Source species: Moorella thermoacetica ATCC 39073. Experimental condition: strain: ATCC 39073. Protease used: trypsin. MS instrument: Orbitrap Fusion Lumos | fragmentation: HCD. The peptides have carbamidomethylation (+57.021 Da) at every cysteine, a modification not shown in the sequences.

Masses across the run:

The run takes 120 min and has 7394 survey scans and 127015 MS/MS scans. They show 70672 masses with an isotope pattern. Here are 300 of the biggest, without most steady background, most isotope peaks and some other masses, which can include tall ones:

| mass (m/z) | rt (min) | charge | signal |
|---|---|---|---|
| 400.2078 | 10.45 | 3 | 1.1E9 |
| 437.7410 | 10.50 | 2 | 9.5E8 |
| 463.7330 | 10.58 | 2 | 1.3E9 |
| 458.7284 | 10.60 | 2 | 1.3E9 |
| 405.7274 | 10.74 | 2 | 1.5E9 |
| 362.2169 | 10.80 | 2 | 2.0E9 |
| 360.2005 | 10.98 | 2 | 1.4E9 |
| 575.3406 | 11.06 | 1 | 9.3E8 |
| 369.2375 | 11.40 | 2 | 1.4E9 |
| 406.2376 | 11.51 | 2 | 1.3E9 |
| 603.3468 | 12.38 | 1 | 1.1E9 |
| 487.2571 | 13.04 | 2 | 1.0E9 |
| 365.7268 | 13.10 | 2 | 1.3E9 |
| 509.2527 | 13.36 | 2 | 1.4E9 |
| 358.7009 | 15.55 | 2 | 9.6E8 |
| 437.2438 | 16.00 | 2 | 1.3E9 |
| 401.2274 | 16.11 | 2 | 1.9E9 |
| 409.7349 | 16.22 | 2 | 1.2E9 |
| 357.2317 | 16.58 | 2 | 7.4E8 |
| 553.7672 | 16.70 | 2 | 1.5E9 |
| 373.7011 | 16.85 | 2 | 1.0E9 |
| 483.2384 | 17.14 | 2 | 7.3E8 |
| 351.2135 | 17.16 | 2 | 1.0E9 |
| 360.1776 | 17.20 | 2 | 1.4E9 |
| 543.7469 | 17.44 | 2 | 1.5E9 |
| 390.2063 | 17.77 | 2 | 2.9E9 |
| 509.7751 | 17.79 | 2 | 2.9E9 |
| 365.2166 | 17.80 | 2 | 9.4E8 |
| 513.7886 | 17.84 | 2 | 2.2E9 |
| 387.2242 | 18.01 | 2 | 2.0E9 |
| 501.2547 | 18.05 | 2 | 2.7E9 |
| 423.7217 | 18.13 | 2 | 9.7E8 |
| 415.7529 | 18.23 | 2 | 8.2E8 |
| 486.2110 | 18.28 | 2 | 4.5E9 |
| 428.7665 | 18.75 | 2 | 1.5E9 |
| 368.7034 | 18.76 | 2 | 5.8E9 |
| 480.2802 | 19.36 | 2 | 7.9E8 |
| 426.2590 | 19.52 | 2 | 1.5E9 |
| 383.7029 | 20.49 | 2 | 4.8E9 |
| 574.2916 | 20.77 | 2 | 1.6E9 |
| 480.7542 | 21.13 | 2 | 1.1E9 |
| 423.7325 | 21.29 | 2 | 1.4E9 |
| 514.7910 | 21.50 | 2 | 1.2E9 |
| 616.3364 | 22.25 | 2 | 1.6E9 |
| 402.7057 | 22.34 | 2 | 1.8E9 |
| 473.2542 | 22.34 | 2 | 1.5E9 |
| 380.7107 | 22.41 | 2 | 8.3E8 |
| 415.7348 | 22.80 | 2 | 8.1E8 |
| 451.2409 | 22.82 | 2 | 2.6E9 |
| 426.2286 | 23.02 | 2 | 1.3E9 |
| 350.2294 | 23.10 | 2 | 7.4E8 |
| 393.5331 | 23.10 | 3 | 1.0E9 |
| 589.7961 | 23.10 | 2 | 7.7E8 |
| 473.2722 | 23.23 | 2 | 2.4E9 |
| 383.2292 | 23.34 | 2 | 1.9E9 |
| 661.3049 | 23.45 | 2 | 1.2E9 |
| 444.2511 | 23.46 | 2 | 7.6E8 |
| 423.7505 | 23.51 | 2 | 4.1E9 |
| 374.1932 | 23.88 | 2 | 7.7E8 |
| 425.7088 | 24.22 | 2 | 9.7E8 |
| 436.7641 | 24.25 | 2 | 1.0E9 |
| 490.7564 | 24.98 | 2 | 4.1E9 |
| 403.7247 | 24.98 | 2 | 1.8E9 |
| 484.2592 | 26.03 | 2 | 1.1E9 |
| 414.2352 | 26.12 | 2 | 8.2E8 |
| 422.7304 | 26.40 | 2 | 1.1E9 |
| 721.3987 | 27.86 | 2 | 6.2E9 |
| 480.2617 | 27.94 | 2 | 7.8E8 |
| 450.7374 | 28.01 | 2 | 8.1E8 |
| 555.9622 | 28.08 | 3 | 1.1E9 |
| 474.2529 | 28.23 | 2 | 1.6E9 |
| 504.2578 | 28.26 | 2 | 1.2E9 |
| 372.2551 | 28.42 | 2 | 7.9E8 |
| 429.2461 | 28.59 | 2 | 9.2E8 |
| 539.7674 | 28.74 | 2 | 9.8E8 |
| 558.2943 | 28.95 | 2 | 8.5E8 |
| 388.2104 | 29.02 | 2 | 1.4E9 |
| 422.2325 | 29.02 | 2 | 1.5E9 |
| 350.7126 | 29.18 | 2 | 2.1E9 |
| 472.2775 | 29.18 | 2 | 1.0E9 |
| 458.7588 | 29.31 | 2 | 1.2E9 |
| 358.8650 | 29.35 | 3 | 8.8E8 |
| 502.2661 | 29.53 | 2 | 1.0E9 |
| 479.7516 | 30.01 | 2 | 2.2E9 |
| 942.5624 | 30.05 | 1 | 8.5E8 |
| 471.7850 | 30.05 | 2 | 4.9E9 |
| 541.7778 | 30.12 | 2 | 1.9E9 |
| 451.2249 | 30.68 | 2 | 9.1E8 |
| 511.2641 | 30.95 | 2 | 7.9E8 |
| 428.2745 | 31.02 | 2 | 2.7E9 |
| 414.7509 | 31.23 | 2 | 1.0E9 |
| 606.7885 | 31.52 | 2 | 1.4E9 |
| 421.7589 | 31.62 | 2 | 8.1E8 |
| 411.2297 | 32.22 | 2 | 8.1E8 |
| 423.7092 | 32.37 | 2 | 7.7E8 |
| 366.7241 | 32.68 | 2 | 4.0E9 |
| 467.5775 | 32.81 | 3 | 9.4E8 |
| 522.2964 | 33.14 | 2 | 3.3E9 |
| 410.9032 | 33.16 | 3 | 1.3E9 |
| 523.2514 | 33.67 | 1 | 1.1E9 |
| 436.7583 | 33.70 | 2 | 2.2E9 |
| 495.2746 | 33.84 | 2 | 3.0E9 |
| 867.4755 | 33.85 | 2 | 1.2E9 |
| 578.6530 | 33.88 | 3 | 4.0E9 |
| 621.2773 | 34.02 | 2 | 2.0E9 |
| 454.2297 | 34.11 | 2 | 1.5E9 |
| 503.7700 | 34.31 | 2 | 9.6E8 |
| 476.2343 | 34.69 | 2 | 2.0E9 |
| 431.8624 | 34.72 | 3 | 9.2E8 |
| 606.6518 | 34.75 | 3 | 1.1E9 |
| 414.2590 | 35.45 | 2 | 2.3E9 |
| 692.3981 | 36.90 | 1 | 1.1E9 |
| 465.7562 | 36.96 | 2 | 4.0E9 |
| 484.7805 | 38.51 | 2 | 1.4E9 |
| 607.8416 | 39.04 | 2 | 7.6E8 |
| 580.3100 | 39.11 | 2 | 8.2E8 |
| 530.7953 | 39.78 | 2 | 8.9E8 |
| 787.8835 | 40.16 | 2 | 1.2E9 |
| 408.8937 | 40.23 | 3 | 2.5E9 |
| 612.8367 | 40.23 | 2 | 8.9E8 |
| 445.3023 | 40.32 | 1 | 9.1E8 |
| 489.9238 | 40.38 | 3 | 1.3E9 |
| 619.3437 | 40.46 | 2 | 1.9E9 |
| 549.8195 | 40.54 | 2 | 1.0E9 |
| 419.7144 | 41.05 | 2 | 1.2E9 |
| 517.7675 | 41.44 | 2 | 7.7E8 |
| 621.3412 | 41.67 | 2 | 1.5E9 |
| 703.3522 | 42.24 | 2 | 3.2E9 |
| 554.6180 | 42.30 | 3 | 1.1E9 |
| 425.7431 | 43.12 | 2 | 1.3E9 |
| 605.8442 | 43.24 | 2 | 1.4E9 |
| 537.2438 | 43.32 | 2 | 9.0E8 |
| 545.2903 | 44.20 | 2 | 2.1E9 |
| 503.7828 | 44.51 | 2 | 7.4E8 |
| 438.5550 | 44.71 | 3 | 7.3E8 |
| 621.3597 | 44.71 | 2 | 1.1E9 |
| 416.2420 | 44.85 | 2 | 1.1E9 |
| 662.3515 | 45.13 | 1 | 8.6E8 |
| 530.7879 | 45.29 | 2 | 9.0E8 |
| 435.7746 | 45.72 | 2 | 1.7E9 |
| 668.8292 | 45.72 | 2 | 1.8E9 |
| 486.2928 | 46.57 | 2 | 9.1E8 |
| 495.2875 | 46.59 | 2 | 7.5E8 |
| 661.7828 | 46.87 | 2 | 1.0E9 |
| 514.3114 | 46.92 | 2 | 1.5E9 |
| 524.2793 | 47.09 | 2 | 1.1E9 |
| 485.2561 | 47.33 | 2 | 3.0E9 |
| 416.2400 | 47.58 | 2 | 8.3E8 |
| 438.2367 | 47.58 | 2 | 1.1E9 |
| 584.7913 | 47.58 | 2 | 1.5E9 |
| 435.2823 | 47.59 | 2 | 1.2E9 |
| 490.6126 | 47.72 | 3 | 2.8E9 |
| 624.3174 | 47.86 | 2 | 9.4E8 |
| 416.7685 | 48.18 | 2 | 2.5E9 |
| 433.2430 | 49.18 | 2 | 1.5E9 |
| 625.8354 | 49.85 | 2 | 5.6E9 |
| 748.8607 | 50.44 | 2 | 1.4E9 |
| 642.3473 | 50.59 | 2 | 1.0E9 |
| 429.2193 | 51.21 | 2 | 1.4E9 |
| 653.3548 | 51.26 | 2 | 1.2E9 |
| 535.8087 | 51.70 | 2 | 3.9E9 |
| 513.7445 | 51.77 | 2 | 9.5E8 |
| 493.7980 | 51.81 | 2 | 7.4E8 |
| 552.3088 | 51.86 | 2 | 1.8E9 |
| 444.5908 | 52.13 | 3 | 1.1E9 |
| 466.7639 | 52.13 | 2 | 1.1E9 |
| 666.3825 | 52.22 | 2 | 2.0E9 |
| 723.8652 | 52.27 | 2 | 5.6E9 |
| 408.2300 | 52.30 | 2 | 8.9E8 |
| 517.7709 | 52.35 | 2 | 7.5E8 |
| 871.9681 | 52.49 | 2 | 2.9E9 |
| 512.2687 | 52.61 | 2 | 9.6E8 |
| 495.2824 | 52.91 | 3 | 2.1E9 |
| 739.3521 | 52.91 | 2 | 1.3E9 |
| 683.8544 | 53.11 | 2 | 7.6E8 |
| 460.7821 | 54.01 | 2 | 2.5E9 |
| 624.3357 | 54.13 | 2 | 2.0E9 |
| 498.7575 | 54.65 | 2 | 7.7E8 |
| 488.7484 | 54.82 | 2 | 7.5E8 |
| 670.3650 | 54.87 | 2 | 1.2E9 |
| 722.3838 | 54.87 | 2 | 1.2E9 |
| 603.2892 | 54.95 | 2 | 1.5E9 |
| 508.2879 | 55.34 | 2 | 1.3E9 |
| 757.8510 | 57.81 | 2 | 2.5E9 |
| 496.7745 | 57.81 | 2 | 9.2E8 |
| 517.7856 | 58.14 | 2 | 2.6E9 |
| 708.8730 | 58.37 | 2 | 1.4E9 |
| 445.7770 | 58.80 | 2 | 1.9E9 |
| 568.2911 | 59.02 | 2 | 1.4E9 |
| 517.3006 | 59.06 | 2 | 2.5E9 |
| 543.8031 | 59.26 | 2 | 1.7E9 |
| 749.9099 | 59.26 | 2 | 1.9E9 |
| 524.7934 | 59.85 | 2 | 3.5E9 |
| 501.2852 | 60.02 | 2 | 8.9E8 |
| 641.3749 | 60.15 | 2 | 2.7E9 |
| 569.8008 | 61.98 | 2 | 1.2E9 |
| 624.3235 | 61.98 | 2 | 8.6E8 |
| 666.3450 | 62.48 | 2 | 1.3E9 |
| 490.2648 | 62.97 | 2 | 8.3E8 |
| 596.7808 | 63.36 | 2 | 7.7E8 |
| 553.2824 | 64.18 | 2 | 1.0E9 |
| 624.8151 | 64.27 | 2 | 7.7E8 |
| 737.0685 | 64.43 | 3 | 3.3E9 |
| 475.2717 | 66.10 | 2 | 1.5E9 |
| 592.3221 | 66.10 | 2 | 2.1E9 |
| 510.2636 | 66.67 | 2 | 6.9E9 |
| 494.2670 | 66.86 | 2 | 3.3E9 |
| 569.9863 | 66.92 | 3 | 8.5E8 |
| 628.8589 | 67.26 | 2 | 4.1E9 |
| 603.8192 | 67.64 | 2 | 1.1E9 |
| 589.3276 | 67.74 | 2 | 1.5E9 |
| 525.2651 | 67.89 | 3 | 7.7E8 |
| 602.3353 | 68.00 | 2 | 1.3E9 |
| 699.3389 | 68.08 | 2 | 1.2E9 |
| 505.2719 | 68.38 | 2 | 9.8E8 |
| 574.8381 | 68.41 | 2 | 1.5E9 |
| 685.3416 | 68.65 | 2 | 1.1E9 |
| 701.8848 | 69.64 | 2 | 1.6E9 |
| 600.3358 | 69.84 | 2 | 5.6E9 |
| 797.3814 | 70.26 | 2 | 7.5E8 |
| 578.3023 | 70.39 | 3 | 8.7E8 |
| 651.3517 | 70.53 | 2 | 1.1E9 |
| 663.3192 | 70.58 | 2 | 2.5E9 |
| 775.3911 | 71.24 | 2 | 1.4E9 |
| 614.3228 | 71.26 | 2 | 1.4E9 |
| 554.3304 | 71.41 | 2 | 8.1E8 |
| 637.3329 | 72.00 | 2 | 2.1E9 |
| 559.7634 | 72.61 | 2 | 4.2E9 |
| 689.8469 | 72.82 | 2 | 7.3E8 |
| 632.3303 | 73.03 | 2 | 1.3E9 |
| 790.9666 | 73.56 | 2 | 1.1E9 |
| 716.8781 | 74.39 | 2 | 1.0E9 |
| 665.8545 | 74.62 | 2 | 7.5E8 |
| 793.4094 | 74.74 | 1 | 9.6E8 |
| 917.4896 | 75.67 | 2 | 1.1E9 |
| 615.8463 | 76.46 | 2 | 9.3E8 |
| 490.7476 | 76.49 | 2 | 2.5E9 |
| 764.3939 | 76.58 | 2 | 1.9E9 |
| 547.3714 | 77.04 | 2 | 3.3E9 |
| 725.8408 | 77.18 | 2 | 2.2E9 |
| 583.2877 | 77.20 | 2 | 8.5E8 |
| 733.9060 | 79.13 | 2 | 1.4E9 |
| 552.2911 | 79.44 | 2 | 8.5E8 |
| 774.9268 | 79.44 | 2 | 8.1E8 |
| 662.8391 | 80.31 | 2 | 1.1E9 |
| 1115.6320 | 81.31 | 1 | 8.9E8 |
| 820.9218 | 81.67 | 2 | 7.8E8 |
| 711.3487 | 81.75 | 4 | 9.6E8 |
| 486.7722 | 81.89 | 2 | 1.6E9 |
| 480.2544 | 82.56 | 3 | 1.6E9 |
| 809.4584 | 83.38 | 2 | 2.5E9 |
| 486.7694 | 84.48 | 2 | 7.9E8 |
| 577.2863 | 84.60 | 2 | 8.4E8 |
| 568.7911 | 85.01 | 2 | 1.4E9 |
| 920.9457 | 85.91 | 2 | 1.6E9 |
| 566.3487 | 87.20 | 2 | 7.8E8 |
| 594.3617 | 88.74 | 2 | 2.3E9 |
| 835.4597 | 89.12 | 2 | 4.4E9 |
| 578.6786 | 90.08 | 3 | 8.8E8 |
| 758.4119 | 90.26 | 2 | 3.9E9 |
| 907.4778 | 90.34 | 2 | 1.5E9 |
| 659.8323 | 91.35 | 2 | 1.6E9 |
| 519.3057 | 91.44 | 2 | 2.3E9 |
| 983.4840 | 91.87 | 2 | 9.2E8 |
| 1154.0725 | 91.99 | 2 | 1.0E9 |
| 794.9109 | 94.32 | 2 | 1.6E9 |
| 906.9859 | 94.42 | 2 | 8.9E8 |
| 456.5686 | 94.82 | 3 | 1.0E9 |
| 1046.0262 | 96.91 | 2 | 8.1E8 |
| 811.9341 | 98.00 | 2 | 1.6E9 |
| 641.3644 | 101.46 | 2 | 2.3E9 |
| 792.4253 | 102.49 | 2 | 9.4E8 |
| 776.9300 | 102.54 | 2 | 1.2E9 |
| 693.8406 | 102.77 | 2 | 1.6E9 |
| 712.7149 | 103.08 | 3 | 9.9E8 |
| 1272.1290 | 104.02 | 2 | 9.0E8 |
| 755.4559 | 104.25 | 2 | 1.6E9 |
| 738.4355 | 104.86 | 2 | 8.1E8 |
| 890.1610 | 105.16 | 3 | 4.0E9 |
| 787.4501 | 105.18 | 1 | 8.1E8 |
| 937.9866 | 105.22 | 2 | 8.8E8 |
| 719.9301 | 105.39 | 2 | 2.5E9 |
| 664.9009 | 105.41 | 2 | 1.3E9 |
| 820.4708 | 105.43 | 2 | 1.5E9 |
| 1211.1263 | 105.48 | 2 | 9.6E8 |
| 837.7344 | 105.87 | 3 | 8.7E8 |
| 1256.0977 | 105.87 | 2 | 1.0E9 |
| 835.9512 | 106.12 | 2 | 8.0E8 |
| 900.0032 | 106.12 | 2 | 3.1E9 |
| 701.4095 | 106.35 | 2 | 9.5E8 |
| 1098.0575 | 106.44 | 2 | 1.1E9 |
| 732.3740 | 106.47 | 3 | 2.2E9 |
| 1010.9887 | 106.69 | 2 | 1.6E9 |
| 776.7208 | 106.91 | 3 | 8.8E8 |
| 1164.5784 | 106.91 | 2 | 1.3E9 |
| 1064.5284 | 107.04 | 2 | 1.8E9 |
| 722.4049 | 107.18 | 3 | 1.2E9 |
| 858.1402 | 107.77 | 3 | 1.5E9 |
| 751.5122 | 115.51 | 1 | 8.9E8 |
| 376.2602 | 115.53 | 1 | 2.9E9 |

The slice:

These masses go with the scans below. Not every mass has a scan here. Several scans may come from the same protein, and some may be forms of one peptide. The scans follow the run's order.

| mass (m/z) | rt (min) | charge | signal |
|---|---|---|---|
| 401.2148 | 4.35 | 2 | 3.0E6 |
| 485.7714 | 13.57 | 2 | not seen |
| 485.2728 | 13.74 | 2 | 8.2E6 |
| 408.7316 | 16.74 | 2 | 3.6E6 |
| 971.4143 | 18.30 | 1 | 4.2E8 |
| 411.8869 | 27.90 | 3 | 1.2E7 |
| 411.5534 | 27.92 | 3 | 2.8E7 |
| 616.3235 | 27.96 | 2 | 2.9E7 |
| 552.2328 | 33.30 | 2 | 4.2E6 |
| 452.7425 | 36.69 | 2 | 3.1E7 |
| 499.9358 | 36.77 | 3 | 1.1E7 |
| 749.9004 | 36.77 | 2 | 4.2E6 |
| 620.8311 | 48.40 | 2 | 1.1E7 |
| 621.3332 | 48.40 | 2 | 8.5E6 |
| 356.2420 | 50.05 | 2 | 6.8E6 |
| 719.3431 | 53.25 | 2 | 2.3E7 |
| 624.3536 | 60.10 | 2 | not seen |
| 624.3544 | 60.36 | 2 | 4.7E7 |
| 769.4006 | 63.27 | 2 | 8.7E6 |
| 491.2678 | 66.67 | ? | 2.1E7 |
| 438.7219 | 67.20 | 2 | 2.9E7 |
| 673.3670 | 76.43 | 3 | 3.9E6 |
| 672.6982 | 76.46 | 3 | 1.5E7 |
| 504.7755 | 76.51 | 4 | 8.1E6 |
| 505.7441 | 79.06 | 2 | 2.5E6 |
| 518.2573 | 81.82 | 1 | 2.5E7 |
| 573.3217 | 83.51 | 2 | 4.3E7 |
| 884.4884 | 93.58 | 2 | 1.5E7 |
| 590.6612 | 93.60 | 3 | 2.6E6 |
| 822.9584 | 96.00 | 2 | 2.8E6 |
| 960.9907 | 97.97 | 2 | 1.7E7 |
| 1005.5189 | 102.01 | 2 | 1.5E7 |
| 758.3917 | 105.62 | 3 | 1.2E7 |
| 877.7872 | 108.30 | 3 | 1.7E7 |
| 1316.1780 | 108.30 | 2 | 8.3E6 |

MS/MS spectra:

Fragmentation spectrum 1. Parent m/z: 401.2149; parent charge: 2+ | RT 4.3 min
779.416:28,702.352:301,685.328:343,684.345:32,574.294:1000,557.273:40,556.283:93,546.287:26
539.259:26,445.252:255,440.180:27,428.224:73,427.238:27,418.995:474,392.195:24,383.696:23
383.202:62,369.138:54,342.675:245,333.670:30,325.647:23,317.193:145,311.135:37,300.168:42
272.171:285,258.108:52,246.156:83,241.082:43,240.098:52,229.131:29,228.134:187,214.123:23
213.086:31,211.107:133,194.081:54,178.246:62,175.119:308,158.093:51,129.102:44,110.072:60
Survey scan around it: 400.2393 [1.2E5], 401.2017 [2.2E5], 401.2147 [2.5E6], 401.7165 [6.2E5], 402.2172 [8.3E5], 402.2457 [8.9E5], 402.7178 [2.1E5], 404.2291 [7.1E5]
Peak identities:
158.093  y1-NH3
175.119  y1
211.107  b2-NH3
228.134  b2
229.131  y2-NH3
240.098  internal-QE-H2O
246.156  y2
258.108  internal-QE
300.168  y3-NH3
317.193  y3
342.675  y6-H2O++
427.238  y4-H2O
428.224  y4-NH3
445.252  y4
557.273  y5-NH3
574.294  y5
684.345  y6-H2O
685.328  y6-NH3
702.352  y6
Hits: {"VQEQAAR": 0.99}
Protein: MazG family protein (Moth_0084, Q2RMB6)

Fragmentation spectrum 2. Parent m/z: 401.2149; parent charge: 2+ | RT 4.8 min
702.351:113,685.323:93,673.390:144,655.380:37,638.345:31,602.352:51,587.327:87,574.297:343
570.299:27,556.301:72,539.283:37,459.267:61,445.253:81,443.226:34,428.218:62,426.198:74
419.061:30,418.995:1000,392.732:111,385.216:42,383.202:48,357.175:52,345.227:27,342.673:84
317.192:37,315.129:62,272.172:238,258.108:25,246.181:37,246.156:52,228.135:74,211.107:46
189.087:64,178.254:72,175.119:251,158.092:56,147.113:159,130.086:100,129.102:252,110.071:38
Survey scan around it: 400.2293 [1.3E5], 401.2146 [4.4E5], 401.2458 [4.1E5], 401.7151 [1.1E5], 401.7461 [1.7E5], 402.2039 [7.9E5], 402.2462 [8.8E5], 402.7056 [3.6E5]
The same precursor as scan 1 and at about the same time. Shared peaks include that scan's b2, y1, y2, y3, y4, y5 and y6.
Peak identities:
158.092  y1-NH3
175.119  y1
211.107  b2-NH3
228.135  b2
246.156  y2
317.192  y3
342.673  y6-H2O++
357.175  b3
428.218  y4-NH3
445.253  y4
574.297  y5
685.323  y6-NH3
702.351  y6
Hits: {"VQEQAAR": 0.99}
Protein: MazG family protein (Moth_0084, Q2RMB6)
Likely also present: KANELVK, charge 2, m/z 401.25; its peaks: y1 147.113, y2 246.181, b4 443.226, y5 602.352, b6 655.380, y6 673.390

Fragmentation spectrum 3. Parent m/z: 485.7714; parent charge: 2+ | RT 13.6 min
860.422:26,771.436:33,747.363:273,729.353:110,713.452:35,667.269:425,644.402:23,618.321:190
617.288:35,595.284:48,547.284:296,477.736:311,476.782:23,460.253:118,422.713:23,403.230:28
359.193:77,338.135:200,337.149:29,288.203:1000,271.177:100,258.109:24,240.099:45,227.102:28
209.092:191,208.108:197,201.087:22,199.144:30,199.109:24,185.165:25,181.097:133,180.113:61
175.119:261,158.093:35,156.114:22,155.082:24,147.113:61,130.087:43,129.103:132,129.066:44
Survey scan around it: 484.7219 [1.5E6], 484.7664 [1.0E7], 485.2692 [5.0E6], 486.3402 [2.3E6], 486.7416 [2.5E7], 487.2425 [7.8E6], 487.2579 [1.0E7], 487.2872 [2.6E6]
Peak identities:
129.103  y1-H2O
130.087  y1-NH3
147.113  y1
240.099  b2-H2O
258.109  b2
Hits: {"EQTHITLK selected as M+1": 0.40, "something else": 0.60}
Protein: MazG family protein (Moth_0084, Q2RMB6), if the peptide is right

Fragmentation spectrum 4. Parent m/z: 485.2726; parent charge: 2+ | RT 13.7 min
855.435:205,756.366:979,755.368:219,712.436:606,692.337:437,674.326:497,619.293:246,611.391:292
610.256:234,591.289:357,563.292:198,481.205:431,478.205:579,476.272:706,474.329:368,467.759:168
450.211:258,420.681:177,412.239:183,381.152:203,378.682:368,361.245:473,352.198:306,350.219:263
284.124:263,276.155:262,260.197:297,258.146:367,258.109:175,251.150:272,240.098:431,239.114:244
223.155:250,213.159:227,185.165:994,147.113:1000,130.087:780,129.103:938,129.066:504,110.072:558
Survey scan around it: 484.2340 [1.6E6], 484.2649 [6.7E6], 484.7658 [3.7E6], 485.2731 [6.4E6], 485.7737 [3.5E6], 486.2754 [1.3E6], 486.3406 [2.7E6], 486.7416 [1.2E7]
Peak identities:
110.072  Imm-H
129.103  y1-H2O
130.087  y1-NH3
147.113  y1
223.155  internal-HI-CO
239.114  internal-TH
240.098  b2-H2O
251.150  internal-HI
258.109  b2
260.197  y2
352.198  internal-THI
361.245  y3
412.239  y7-NH3++
474.329  y4
476.272  precursor-H2O++
478.205  b4-H2O
591.289  b5-H2O
611.391  y5
692.337  b6-H2O
712.436  y6
Hits: {"EQTHITLK": 0.99}
Protein: MazG family protein (Moth_0084, Q2RMB6)

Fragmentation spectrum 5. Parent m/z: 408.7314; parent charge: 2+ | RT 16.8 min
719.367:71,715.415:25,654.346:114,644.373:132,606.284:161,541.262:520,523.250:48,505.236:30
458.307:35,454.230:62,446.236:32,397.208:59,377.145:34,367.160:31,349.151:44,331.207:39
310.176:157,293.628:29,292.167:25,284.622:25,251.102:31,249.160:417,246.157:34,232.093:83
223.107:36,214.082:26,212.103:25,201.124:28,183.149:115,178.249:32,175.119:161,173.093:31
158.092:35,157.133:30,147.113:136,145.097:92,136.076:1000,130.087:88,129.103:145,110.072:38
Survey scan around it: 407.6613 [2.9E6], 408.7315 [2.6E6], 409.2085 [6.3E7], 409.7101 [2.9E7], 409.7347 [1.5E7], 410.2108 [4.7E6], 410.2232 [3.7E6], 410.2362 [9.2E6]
Peak identities:
145.097  a2
158.092  y1-NH3
173.093  b2
175.119  y1
212.103  b3-H2O
246.157  y2
458.307  y4
644.373  y6
715.415  y7
Hits: {"TAGEVLAR": 0.85, "something else": 0.15}
Protein: MazG family protein (Moth_0084, Q2RMB6)

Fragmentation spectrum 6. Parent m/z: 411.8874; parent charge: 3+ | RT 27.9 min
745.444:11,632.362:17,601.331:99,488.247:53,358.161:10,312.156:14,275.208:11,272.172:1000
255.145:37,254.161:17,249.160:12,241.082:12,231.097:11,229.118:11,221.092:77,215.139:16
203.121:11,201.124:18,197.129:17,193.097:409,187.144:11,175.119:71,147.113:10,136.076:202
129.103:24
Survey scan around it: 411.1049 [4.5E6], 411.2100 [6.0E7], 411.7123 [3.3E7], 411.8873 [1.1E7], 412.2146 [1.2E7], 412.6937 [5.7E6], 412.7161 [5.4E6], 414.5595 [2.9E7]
Peak identities:
129.103  y1-H2O
147.113  y1
201.124  a2
229.118  b2
275.208  y2
358.161  b3
632.362  y5
745.444  y6
Hits: {"VEEELDELKK selected as M+2": 0.90}
Protein: MazG family protein (Moth_0084, Q2RMB6)

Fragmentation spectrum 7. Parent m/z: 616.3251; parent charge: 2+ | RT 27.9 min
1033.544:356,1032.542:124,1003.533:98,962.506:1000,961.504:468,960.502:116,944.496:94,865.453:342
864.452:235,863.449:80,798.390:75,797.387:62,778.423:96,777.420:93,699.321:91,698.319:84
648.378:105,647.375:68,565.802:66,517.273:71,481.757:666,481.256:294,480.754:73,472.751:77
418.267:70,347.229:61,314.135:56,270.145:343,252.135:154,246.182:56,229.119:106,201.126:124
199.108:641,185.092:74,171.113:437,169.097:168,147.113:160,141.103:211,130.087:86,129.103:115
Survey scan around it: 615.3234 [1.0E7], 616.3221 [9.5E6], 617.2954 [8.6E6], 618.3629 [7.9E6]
Peak identities:
129.103  y1-H2O
130.087  y1-NH3
147.113  y1
201.126  a2
229.119  b2
1003.533  y8
Hits: {"VEEELDELKK": 0.60, "something else": 0.40}
Protein: MazG family protein (Moth_0084, Q2RMB6), if the peptide is right

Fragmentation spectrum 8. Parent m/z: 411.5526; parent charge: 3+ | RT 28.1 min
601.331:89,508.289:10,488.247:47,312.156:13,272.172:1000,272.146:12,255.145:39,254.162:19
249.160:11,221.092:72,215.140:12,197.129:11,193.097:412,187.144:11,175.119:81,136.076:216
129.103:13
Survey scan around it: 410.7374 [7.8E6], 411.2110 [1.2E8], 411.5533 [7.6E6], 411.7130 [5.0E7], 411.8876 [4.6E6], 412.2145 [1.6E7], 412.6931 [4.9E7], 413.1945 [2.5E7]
Peak identities:
129.103  y1-H2O
Hits: {"VEEELDELKK selected as M+1": 0.40, "something else": 0.60}
Protein: MazG family protein (Moth_0084, Q2RMB6), if the peptide is right

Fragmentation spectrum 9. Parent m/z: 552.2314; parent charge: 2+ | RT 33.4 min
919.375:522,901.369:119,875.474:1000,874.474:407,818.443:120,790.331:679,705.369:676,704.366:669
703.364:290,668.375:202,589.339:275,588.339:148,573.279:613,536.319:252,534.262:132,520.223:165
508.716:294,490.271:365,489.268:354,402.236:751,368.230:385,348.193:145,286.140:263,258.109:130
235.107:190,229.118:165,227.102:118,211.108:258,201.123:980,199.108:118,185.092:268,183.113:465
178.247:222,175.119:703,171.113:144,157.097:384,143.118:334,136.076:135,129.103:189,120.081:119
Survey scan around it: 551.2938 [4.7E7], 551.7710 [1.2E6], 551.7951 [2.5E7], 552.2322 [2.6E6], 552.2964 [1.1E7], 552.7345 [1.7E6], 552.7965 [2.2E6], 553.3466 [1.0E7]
Peak identities:
157.097  a2
175.119  y1
185.092  b2
286.140  a3
508.716  y8++
573.279  y4
790.331  y6
901.369  y7-H2O
919.375  y7
Hits: {"SPEGCPWDR": 0.99}
Protein: MazG family protein (Moth_0084, Q2RMB6)
Likely also present: EVGLDVSPGTK, charge 2, m/z 551.29; its peaks: b2 229.118, y4 402.236, y5 489.268, y6 588.339, y7 703.364

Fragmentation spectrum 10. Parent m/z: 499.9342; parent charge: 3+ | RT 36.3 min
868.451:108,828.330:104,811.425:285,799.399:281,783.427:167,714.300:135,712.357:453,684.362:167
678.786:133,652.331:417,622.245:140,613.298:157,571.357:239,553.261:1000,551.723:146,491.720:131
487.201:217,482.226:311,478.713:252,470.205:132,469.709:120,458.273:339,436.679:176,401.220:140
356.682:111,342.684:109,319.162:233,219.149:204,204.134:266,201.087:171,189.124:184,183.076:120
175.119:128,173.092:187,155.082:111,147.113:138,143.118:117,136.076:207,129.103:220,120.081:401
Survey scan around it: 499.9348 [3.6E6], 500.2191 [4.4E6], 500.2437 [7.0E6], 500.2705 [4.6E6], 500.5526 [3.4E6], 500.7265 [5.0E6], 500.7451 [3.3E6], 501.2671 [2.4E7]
Peak identities:
175.119  y1
458.273  y4
571.357  y5
Hits: {"EKGEEAPSVLSVPR": 0.60, "something else": 0.40}
Protein: MazG family protein (Moth_0084, Q2RMB6), if the peptide is right

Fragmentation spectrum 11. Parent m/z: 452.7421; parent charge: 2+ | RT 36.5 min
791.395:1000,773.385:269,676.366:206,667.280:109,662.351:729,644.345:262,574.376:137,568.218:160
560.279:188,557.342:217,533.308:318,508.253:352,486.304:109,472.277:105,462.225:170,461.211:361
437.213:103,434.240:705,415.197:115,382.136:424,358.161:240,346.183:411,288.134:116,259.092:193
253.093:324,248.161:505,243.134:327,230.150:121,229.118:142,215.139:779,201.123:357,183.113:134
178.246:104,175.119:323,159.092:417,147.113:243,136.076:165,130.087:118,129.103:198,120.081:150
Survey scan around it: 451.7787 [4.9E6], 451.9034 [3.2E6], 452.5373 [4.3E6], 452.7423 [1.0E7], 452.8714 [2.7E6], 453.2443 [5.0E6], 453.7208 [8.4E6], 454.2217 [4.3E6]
Peak identities:
129.103  y1-H2O
130.087  y1-NH3
147.113  y1
159.092  Imm-W
201.123  internal-EV-CO
215.139  a2
229.118  internal-EV
230.150  y2-H2O
243.134  b2
248.161  y2
259.092  internal-EE
288.134  internal-WT
358.161  internal-EEV
415.197  internal-EVW
434.240  y3
533.308  y4
644.345  y5-H2O
662.351  y5
773.385  y6-H2O
791.395  y6
Hits: {"IEEVWTK": 0.99}
Protein: MazG family protein (Moth_0084, Q2RMB6)
Likely also present: DHEWVEVDGNR, charge 3, m/z 452.54; its peaks: y1 175.119, b2 253.093, y3 346.183, b3 382.136, y4 461.211, y5 560.279, b4 568.218, b5 667.280

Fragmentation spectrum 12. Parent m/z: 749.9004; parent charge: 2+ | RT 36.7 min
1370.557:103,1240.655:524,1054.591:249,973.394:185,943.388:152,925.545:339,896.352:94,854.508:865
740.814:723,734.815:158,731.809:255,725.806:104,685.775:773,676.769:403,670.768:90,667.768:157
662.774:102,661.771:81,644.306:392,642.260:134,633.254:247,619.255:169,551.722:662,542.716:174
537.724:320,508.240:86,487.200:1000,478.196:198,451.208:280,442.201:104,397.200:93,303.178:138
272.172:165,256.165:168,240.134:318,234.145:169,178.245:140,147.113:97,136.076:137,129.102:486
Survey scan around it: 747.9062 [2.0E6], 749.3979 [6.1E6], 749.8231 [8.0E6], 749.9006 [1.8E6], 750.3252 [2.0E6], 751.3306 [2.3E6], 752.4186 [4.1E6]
Peak identities:
240.134  b2-H2O
272.172  y2
854.508  y8
925.545  y9
1054.591  y10
1240.655  y12
Hits: {"EKGEEAPSVLSVPR selected as M+1": 0.90}
Protein: MazG family protein (Moth_0084, Q2RMB6)

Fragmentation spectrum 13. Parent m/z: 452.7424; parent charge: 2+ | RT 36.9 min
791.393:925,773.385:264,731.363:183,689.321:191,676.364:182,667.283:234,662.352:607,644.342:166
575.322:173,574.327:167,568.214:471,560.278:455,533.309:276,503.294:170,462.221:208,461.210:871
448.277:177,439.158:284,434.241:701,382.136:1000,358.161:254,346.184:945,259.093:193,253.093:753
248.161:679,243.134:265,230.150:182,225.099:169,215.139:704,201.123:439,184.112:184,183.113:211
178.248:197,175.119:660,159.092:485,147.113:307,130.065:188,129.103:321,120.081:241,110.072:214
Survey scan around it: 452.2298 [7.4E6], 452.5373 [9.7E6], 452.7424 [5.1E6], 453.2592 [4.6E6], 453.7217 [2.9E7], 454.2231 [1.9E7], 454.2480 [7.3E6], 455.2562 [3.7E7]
The same precursor as scan 11 and at about the same time. Shared peaks include that scan's b2, y1, y2, y3, y4, y5 and y6.
Peak identities:
129.103  y1-H2O
147.113  y1
159.092  Imm-W
215.139  a2
230.150  y2-H2O
243.134  b2
248.161  y2
358.161  internal-EEV
434.241  y3
533.309  y4
644.342  y5-H2O
662.352  y5
773.385  y6-H2O
791.393  y6
Hits: {"IEEVWTK": 0.99}
Protein: MazG family protein (Moth_0084, Q2RMB6)
Likely also present: DHEWVEVDGNR, charge 3, m/z 452.54; its peaks: y1 175.119, b2 253.093, y3 346.184, b3 382.136, y4 461.210, y5 560.278, b4 568.214, b5 667.283, y6 689.321

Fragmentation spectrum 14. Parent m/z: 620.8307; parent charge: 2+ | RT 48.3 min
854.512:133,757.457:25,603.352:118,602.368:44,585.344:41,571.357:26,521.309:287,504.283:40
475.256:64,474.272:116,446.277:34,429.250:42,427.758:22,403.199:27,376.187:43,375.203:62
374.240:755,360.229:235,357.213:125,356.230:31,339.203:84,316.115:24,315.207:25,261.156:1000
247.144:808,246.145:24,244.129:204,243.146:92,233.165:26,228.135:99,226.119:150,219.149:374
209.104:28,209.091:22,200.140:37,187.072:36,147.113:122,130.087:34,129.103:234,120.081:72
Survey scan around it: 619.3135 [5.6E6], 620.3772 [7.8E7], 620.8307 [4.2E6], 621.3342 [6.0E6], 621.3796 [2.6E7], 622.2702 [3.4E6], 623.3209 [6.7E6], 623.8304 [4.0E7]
Peak identities:
187.072  b2
316.115  b3
427.758  y8++
571.357  y5
757.457  y7
854.512  y8
Hits: {"GEEAPSVLSVPR": 0.90}
Protein: MazG family protein (Moth_0084, Q2RMB6)

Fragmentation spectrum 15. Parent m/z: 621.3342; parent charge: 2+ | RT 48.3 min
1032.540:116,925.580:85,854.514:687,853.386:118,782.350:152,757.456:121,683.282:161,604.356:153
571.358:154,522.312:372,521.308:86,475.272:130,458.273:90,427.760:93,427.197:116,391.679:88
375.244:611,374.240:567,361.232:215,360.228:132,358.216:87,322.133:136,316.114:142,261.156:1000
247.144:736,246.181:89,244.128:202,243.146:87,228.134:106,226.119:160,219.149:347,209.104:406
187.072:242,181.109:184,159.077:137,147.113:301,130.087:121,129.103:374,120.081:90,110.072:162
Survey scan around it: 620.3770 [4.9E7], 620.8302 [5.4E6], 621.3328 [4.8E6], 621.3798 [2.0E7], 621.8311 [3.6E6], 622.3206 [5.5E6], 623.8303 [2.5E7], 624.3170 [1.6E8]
Peak identities:
159.077  a2
187.072  b2
316.114  b3
427.760  y8++
458.273  y4
571.358  y5
757.456  y7
854.514  y8
Hits: {"GEEAPSVLSVPR selected as M+1": 0.99}
Protein: MazG family protein (Moth_0084, Q2RMB6)

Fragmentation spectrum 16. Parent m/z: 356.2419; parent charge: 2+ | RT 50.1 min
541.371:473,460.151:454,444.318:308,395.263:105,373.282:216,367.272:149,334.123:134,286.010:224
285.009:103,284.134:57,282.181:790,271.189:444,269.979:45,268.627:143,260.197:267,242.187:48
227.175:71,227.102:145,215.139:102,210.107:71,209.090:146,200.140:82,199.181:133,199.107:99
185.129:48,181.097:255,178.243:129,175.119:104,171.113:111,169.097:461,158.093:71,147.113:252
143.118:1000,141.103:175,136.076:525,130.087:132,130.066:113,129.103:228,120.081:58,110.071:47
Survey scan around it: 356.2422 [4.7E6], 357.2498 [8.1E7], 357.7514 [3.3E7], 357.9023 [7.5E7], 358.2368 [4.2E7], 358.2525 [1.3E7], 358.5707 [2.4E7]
Peak identities:
129.103  y1-H2O
130.087  y1-NH3
143.118  a2
147.113  y1
171.113  b2
242.187  y2-H2O
260.197  y2
271.189  y5++
282.181  internal-LPA
373.282  y3
395.263  internal-LPAL
444.318  y4
541.371  y5
Hits: {"GLPALLK": 0.90}
Protein: MazG family protein (Moth_0084, Q2RMB6)

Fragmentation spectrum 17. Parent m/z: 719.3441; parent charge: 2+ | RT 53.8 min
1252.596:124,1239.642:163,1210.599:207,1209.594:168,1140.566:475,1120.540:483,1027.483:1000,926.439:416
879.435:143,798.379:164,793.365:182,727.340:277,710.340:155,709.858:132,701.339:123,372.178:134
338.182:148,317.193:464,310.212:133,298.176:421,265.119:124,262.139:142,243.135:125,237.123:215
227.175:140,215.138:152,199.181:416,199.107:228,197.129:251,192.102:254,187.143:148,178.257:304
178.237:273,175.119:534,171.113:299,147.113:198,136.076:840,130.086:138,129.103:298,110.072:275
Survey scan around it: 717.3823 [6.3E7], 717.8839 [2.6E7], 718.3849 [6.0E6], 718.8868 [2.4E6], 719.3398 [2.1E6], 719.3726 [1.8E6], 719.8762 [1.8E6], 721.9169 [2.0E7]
Peak identities: nothing assigned
Hits: unidentified

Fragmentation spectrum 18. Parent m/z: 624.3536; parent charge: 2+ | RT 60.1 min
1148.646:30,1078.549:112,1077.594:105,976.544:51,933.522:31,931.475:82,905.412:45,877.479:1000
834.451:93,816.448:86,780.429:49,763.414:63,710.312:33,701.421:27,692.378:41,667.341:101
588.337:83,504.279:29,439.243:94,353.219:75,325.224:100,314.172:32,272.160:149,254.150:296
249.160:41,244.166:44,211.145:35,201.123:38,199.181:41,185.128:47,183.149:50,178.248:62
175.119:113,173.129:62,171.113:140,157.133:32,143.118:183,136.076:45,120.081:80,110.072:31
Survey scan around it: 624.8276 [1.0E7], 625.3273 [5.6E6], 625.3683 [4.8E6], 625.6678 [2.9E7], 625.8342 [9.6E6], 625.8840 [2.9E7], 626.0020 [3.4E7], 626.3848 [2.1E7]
Peak identities:
136.076  Imm-Y
143.118  a2
171.113  b2
173.129  internal-TV-CO
175.119  y1
183.149  internal-PL-CO
201.123  internal-TV
211.145  internal-PL
244.166  a3
254.150  b3-H2O
272.160  b3
353.219  b4-H2O
439.243  y7++
504.279  y4
588.337  internal-PLYTI
667.341  y5
780.429  y6
877.479  y7
976.544  y8
1077.594  y9
Hits: {"VATVPLYTIDR": 0.99}
Protein: MazG family protein (Moth_0084, Q2RMB6)

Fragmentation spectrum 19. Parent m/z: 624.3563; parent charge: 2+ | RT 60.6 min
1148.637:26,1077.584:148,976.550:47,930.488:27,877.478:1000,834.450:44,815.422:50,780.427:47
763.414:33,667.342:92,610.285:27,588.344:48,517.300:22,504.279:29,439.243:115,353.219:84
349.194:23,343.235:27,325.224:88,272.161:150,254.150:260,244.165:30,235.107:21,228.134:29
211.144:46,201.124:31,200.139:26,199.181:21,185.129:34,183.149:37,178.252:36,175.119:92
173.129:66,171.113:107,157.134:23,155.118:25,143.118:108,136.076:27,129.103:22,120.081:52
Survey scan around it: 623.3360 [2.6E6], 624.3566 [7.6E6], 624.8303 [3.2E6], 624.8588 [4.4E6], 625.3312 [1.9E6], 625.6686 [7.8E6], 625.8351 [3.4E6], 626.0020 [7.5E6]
Same precursor as scan 18. Recurring here: scan 18's b3, y1, y4, y5, y6, y7, y7++ and y8.
Peak identities:
136.076  Imm-Y
143.118  a2
171.113  b2
173.129  internal-TV-CO
175.119  y1
183.149  internal-PL-CO
201.124  internal-TV
211.144  internal-PL
244.165  a3
254.150  b3-H2O
272.161  b3
353.219  b4-H2O
439.243  y7++
504.279  y4
588.344  internal-PLYTI
667.342  y5
780.427  y6
877.478  y7
976.550  y8
1148.637  y10
Hits: {"VATVPLYTIDR": 0.99}
Protein: MazG family protein (Moth_0084, Q2RMB6)

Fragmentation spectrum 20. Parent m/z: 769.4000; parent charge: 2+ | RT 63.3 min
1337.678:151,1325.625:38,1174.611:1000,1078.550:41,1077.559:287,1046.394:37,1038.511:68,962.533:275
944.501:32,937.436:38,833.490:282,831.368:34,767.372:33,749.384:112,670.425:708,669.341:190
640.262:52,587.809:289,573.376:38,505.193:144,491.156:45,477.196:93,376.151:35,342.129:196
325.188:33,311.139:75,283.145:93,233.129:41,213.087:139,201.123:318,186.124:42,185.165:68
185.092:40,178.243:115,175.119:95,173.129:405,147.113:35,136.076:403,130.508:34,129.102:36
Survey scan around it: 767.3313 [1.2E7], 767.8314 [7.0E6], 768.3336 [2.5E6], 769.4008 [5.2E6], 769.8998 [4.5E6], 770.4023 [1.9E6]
Peak identities:
136.076  Imm-Y
173.129  a2
175.119  y1
185.092  internal-PD-CO
201.123  b2
213.087  internal-PD
342.129  internal-PDE
376.151  internal-YPD
505.193  internal-YPDE
573.376  y5
587.809  y10++
669.341  y11++
670.425  y6
833.490  y7
962.533  y8
1077.559  y9
1174.611  y10
1337.678  y11
Hits: {"TVYPDEYPVTVVR": 0.99}
Protein: MazG family protein (Moth_0084, Q2RMB6)

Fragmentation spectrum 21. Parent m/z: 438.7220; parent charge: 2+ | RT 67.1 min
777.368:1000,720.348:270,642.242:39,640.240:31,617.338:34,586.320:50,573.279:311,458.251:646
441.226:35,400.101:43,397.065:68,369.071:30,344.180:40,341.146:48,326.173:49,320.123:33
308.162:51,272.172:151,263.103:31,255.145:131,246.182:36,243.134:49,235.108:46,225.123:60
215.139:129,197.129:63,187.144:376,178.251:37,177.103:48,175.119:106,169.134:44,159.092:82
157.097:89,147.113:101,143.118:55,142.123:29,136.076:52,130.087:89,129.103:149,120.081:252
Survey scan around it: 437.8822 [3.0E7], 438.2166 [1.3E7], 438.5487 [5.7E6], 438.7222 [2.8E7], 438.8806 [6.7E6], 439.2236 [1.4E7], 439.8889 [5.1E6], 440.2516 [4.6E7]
Peak identities:
120.081  Imm-F
129.103  a2
157.097  b2
159.092  Imm-W
175.119  y1
235.108  internal-FD-CO
255.145  y2-NH3
263.103  internal-FD
272.172  y2
320.123  internal-GFD
441.226  y3-NH3
458.251  y3
573.279  y4
720.348  y5
777.368  y6
Hits: {"VGFDWPR": 0.99}
Protein: MazG family protein (Moth_0084, Q2RMB6)

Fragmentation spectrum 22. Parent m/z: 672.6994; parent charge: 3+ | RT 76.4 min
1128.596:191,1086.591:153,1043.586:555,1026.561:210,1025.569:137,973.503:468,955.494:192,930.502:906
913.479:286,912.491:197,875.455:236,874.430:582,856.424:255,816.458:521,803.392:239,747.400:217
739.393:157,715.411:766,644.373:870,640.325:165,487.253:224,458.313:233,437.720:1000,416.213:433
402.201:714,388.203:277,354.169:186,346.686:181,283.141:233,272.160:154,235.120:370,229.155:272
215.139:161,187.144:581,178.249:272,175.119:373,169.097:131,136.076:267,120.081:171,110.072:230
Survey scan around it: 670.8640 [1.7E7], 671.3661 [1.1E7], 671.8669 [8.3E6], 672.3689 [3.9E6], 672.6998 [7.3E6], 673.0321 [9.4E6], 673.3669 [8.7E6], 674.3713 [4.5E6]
Against scan 5, this peptide measures about 1199.63 Da heavier. The peaks in common include that scan's y1, y4, y6 and y7.
Peak identities:
110.072  Imm-H
120.081  Imm-F
175.119  y1
235.120  b2
354.169  b3-H2O
402.201  b7++
437.720  b8++
458.313  y4
487.253  b9++
644.373  y6
715.411  y7
803.392  b7
816.458  y8
856.424  b8-H2O
874.430  b8
912.491  y9-H2O
913.479  y9-NH3
930.502  y9
955.494  b9-H2O
973.503  b9
1025.569  y10-H2O
1026.561  y10-NH3
1043.586  y10
1086.591  b10
Hits: {"HPHVFGQAVLNTAGEVLAR": 0.99}
Protein: MazG family protein (Moth_0084, Q2RMB6)

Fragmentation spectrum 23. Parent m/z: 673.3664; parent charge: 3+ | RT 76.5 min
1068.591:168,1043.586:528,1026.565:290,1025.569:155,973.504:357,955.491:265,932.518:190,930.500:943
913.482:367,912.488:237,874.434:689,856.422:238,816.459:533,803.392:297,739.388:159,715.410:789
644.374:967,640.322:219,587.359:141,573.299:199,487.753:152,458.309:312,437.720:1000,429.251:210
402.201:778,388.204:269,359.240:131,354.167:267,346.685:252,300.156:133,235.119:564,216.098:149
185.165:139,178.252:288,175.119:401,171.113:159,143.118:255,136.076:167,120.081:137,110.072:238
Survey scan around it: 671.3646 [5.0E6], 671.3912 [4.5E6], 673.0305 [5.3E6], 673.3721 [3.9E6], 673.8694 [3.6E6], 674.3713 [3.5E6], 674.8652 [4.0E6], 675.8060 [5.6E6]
Peak identities:
110.072  Imm-H
120.081  Imm-F
143.118  internal-AV-CO
171.113  internal-AV
175.119  y1
216.098  internal-NT
235.119  b2
354.167  b3-H2O
359.240  y3
402.201  b7++
437.720  b8++
458.309  y4
644.374  y6
715.410  y7
803.392  b7
816.459  y8
856.422  b8-H2O
874.434  b8
912.488  y9-H2O
913.482  y9-NH3
930.500  y9
955.491  b9-H2O
973.504  b9
1025.569  y10-H2O
1026.565  y10-NH3
1043.586  y10
Hits: {"HPHVFGQAVLNTAGEVLAR selected as M+2": 0.99}
Protein: MazG family protein (Moth_0084, Q2RMB6)

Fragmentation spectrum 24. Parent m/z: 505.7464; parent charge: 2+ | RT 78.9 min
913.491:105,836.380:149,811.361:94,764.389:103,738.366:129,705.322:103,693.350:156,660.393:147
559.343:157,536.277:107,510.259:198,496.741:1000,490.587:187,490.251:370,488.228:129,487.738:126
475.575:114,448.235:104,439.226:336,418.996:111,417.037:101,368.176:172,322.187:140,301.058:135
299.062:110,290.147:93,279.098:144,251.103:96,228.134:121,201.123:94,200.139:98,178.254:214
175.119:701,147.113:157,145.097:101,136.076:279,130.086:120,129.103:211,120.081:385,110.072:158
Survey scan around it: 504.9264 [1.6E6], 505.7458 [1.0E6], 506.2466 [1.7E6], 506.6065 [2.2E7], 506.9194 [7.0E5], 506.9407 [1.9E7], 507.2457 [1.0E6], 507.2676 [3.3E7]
Peak identities: nothing assigned
Hits: no reliable match

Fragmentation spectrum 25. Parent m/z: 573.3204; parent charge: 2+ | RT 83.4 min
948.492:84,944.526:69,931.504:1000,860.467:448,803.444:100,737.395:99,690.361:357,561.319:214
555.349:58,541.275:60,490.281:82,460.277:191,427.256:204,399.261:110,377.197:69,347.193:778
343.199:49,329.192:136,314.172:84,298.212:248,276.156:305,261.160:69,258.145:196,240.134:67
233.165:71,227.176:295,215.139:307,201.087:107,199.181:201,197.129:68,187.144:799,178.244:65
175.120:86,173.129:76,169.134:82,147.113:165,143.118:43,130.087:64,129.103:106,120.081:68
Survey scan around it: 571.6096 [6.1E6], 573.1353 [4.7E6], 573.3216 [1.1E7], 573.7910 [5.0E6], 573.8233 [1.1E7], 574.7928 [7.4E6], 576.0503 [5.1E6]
Peak identities:
175.120  y1
187.144  a2
197.129  b2-H2O
201.087  internal-EA
215.139  b2
314.172  internal-LEA
343.199  b4
377.197  y3
427.256  internal-LEAI
490.281  y4
561.319  y5
690.361  y6
803.444  y7
860.467  y8
931.504  y9
Hits: {"TLAGLEAIMAR": 0.99}
Protein: MazG family protein (Moth_0084, Q2RMB6)

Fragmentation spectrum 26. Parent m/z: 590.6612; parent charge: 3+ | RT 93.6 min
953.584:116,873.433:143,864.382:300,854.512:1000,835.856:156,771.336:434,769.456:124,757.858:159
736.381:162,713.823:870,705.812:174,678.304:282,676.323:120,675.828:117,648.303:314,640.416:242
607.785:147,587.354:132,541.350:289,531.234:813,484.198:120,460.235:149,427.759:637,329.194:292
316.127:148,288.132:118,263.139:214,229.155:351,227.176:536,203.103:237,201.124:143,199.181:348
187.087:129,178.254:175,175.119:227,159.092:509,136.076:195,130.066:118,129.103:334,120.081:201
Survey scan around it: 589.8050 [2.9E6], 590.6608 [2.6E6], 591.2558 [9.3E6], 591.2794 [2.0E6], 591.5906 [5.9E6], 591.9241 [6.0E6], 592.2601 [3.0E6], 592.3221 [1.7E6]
Peak identities:
159.092  Imm-W
175.119  y1
263.139  b5-H2O++
329.194  y3
541.350  y5
640.416  y6
769.456  y7
Hits: {"GKLEDLTGWEVIVGPR selected as M+1": 0.80, "something else": 0.20}
Protein: Corrinoid/iron-sulfur protein large subunit (acsC, Q07340), if the peptide is right

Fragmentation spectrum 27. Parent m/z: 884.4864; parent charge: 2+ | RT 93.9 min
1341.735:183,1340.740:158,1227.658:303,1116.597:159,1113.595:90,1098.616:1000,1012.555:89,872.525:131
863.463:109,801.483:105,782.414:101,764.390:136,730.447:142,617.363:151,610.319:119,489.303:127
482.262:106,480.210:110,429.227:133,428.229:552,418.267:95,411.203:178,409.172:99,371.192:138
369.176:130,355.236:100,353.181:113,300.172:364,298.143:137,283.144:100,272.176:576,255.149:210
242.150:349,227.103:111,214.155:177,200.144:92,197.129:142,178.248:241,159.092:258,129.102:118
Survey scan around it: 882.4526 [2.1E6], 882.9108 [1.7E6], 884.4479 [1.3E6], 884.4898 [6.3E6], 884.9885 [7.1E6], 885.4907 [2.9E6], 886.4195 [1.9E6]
Peak identities:
129.102  y1-H2O
159.092  Imm-W
214.155  internal-LQ-CO
227.103  internal-EP
242.150  internal-LQ
272.176  a2
300.172  b2
353.181  internal-QIE-H2O
355.236  internal-LQI
369.176  internal-PEAA
371.192  internal-QIE
411.203  b3-NH3
418.267  y4
428.229  b3
482.262  internal-PEAAL
489.303  y5
610.319  internal-PEAALQ
617.363  y6
730.447  y7
801.483  y8
872.525  y9
1098.616  y11
1227.658  y12
1340.740  y13
1341.735  y13 iso1
Hits: {"WLQIEPEAALQATVAK": 0.99}
Protein: MazG family protein (Moth_0084, Q2RMB6)

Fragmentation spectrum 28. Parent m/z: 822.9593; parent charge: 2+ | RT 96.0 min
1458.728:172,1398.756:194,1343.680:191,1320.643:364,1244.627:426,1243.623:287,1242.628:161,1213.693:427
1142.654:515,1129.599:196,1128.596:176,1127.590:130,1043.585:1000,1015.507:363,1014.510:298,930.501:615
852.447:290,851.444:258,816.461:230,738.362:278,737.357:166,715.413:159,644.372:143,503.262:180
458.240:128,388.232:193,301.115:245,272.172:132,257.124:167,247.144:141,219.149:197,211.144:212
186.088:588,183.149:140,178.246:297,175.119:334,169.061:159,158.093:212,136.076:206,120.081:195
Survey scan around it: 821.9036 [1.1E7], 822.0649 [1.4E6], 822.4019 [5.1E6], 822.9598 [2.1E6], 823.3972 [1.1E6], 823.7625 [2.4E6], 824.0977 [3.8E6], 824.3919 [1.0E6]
Compared with scan 22, the neutral mass is about 371.17 Da lighter. Shared peaks include that scan's y1, y6, y8 and y10. Moved by the same mass: scan 22's b8 to 503.262 (b5 here), b10 to 715.413 (b7 here).
Peak identities:
120.081  Imm-F
158.093  y1-NH3
175.119  y1
186.088  internal-GQ
219.149  a2
247.144  b2
257.124  internal-GQA
503.262  b5
644.372  y6
715.413  b7
816.461  y8
930.501  b9
1043.585  y10
1142.654  y11
1213.693  y12
1398.756  y14
Hits: {"VFGQAVLNTAGEVLAR": 0.99}
Protein: MazG family protein (Moth_0084, Q2RMB6)

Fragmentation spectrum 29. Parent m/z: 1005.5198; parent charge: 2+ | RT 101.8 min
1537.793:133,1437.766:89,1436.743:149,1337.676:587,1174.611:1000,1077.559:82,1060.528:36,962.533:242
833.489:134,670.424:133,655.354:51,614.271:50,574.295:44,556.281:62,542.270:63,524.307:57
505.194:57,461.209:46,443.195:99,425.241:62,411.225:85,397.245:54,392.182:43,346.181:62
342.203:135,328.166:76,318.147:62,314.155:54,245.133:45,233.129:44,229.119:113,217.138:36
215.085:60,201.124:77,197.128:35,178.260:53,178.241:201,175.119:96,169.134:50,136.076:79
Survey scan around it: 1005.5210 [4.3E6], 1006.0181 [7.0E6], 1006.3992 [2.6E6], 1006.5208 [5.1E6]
Against scan 20, the neutral mass is about 472.24 Da heavier. The peaks in common include scan 20's y1, y6, y7, y8, y9, y10 and y11.
Peak identities:
136.076  Imm-Y
169.134  internal-PV-CO
175.119  y1
197.128  internal-PV
201.124  a2
217.138  internal-LM-CO
229.119  b2
245.133  internal-LM
342.203  b3
346.181  internal-LMT
397.245  internal-PVTV
461.209  internal-DLMT
505.194  internal-YPDE
556.281  b5-H2O
574.295  b5
655.354  b6-H2O
670.424  y6
833.489  y7
962.533  y8
1060.528  y9-NH3
1077.559  y9
1174.611  y10
1337.676  y11
1436.743  y12
1537.793  y13
Hits: {"LDLMTVYPDEYPVTVVR": 0.99}
Protein: MazG family protein (Moth_0084, Q2RMB6)

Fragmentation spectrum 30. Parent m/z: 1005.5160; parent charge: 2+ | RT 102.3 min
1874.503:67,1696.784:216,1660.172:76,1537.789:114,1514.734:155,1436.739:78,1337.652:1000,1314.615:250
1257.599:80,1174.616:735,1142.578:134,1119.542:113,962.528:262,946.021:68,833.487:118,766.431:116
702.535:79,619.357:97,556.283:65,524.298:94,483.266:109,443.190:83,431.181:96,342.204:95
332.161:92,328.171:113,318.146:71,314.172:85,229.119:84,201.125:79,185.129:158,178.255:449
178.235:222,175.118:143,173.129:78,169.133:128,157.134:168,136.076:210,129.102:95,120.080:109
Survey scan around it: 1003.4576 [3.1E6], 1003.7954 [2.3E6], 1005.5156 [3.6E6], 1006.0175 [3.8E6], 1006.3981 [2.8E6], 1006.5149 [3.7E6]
Same precursor as scan 29. Recurring here: scan 29's b2, b3, y1, y7, y8, y10, y12 and y13.
Peak identities:
136.076  Imm-Y
175.118  y1
201.125  a2
229.119  b2
332.161  internal-MTV
342.204  b3
556.283  b5-H2O
833.487  y7
962.528  y8
1174.616  y10
1436.739  y12
1537.789  y13
Hits: {"LDLMTVYPDEYPVTVVR": 0.99}
Protein: MazG family protein (Moth_0084, Q2RMB6)

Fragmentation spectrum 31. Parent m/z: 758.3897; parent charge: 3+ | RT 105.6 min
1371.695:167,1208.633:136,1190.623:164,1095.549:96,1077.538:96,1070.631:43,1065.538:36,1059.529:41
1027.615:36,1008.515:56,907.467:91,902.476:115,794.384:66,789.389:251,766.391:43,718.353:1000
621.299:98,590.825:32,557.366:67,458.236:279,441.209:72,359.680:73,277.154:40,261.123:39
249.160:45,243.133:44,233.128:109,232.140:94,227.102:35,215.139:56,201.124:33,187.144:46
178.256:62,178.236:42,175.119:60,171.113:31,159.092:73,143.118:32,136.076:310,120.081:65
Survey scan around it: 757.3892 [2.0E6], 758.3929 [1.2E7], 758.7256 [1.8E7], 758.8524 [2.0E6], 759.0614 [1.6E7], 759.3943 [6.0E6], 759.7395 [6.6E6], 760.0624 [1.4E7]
Peak identities:
136.076  Imm-Y
159.092  Imm-W
175.119  y1
201.124  internal-SL
215.139  a2
227.102  internal-PE
232.140  y2
233.128  internal-PY-CO
243.133  b2
249.160  internal-LY-CO
261.123  internal-PY
277.154  internal-LY
359.680  y6++
441.209  y4-NH3
458.236  y4
621.299  y5
718.353  y6
766.391  a6
789.389  y7
794.384  b6
902.476  y8
907.467  b7
1008.515  b8
1065.538  y9
1077.538  b9-H2O
1095.549  b9
1190.623  b10-H2O
1208.633  b10
1371.695  b11
Hits: {"LEWLDHLTSLYLAPYPEGR": 0.99}
Protein: MazG family protein (Moth_0084, Q2RMB6)

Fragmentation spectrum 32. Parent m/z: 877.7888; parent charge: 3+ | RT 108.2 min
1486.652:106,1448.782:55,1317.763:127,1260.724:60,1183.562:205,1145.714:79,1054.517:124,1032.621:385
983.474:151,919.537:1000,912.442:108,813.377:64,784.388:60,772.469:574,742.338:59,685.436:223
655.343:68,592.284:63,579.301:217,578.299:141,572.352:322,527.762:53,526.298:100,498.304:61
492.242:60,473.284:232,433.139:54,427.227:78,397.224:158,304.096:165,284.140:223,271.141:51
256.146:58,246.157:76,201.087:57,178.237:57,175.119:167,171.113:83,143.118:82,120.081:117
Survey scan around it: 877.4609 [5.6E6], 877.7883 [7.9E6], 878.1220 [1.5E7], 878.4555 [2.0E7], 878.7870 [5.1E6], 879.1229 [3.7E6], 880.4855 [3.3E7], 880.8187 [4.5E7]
Peak identities:
120.081  Imm-F
143.118  a2
171.113  b2
175.119  y1
201.087  internal-AE
246.157  y2
271.141  internal-QAA
304.096  internal-MGD
427.227  b6
433.139  internal-EMGD
473.284  y4
498.304  a7
526.298  b7
572.352  y5
655.343  b8
685.436  y6
772.469  y7
784.388  b9
912.442  b10
919.537  y8
983.474  b11
1032.621  y9
1054.517  b12
1145.714  y10
1183.562  b13
1260.724  y11
1317.763  y12
1448.782  y13
1486.652  b16
Hits: {"AVAGAGVEEQAAEMGDLLFSLVNLAR": 0.99}
Protein: MazG family protein (Moth_0084, Q2RMB6)

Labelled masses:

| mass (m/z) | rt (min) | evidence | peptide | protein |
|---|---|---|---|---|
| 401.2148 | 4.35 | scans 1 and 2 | VQEQAAR | MazG family protein (Q2RMB6) |
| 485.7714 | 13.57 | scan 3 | EQTHITLK selected as M+1 (only a guess) | MazG family protein (Q2RMB6), if the peptide is right |
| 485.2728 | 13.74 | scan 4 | EQTHITLK | MazG family protein (Q2RMB6) |
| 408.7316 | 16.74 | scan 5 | TAGEVLAR | MazG family protein (Q2RMB6) |
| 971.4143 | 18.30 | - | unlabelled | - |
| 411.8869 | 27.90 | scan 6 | VEEELDELKK selected as M+2 | MazG family protein (Q2RMB6) |
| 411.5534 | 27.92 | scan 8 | VEEELDELKK selected as M+1 (only a guess) | MazG family protein (Q2RMB6), if the peptide is right |
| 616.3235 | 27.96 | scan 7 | VEEELDELKK (uncertain) | MazG family protein (Q2RMB6), if the peptide is right |
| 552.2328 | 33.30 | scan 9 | SPEGCPWDR | MazG family protein (Q2RMB6) |
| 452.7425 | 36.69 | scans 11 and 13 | IEEVWTK | MazG family protein (Q2RMB6) |
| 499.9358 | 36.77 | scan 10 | EKGEEAPSVLSVPR (uncertain) | MazG family protein (Q2RMB6), if the peptide is right |
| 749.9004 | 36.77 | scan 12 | EKGEEAPSVLSVPR selected as M+1 | MazG family protein (Q2RMB6) |
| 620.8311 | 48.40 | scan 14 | GEEAPSVLSVPR | MazG family protein (Q2RMB6) |
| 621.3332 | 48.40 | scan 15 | GEEAPSVLSVPR selected as M+1 | MazG family protein (Q2RMB6) |
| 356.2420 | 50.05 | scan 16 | GLPALLK | MazG family protein (Q2RMB6) |
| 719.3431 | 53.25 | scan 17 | unlabelled | - |
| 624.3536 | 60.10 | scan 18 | VATVPLYTIDR | MazG family protein (Q2RMB6) |
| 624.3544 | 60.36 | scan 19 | VATVPLYTIDR | MazG family protein (Q2RMB6) |
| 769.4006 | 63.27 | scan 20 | TVYPDEYPVTVVR | MazG family protein (Q2RMB6) |
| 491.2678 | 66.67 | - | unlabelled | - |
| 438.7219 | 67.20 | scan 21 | VGFDWPR | MazG family protein (Q2RMB6) |
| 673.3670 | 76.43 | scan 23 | HPHVFGQAVLNTAGEVLAR selected as M+2 | MazG family protein (Q2RMB6) |
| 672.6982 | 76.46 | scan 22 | HPHVFGQAVLNTAGEVLAR | MazG family protein (Q2RMB6) |
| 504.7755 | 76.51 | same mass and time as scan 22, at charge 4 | HPHVFGQAVLNTAGEVLAR | MazG family protein (Q2RMB6) |
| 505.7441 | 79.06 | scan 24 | unlabelled | - |
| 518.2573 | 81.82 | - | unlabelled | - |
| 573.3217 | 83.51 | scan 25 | TLAGLEAIMAR | MazG family protein (Q2RMB6) |
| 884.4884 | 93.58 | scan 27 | WLQIEPEAALQATVAK | MazG family protein (Q2RMB6) |
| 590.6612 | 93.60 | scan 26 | GKLEDLTGWEVIVGPR selected as M+1 (uncertain) | acsC, if the peptide is right |
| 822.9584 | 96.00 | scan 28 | VFGQAVLNTAGEVLAR | MazG family protein (Q2RMB6) |
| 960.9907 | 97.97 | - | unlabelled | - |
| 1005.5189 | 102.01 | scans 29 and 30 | LDLMTVYPDEYPVTVVR | MazG family protein (Q2RMB6) |
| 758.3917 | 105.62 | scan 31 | LEWLDHLTSLYLAPYPEGR | MazG family protein (Q2RMB6) |
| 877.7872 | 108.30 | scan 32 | AVAGAGVEEQAAEMGDLLFSLVNLAR | MazG family protein (Q2RMB6) |
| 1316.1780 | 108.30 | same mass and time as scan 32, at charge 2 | AVAGAGVEEQAAEMGDLLFSLVNLAR | MazG family protein (Q2RMB6) |

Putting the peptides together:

- Scans 1, 2, 4, 5, 6, 9, 11, 12, 13, 14, 15, 16, 18, 19, 20, 21, 22, 23, 25, 27, 28, 29, 30, 31 and 32: 19 peptides of MazG family protein (Moth_0084, Q2RMB6). These scans cover residues 175-191, 201-230, 233-243, 246-262, 325-343, 354-374 and 378-450 of its 490 residues. Scans 3, 7, 8 and 10 may belong here too.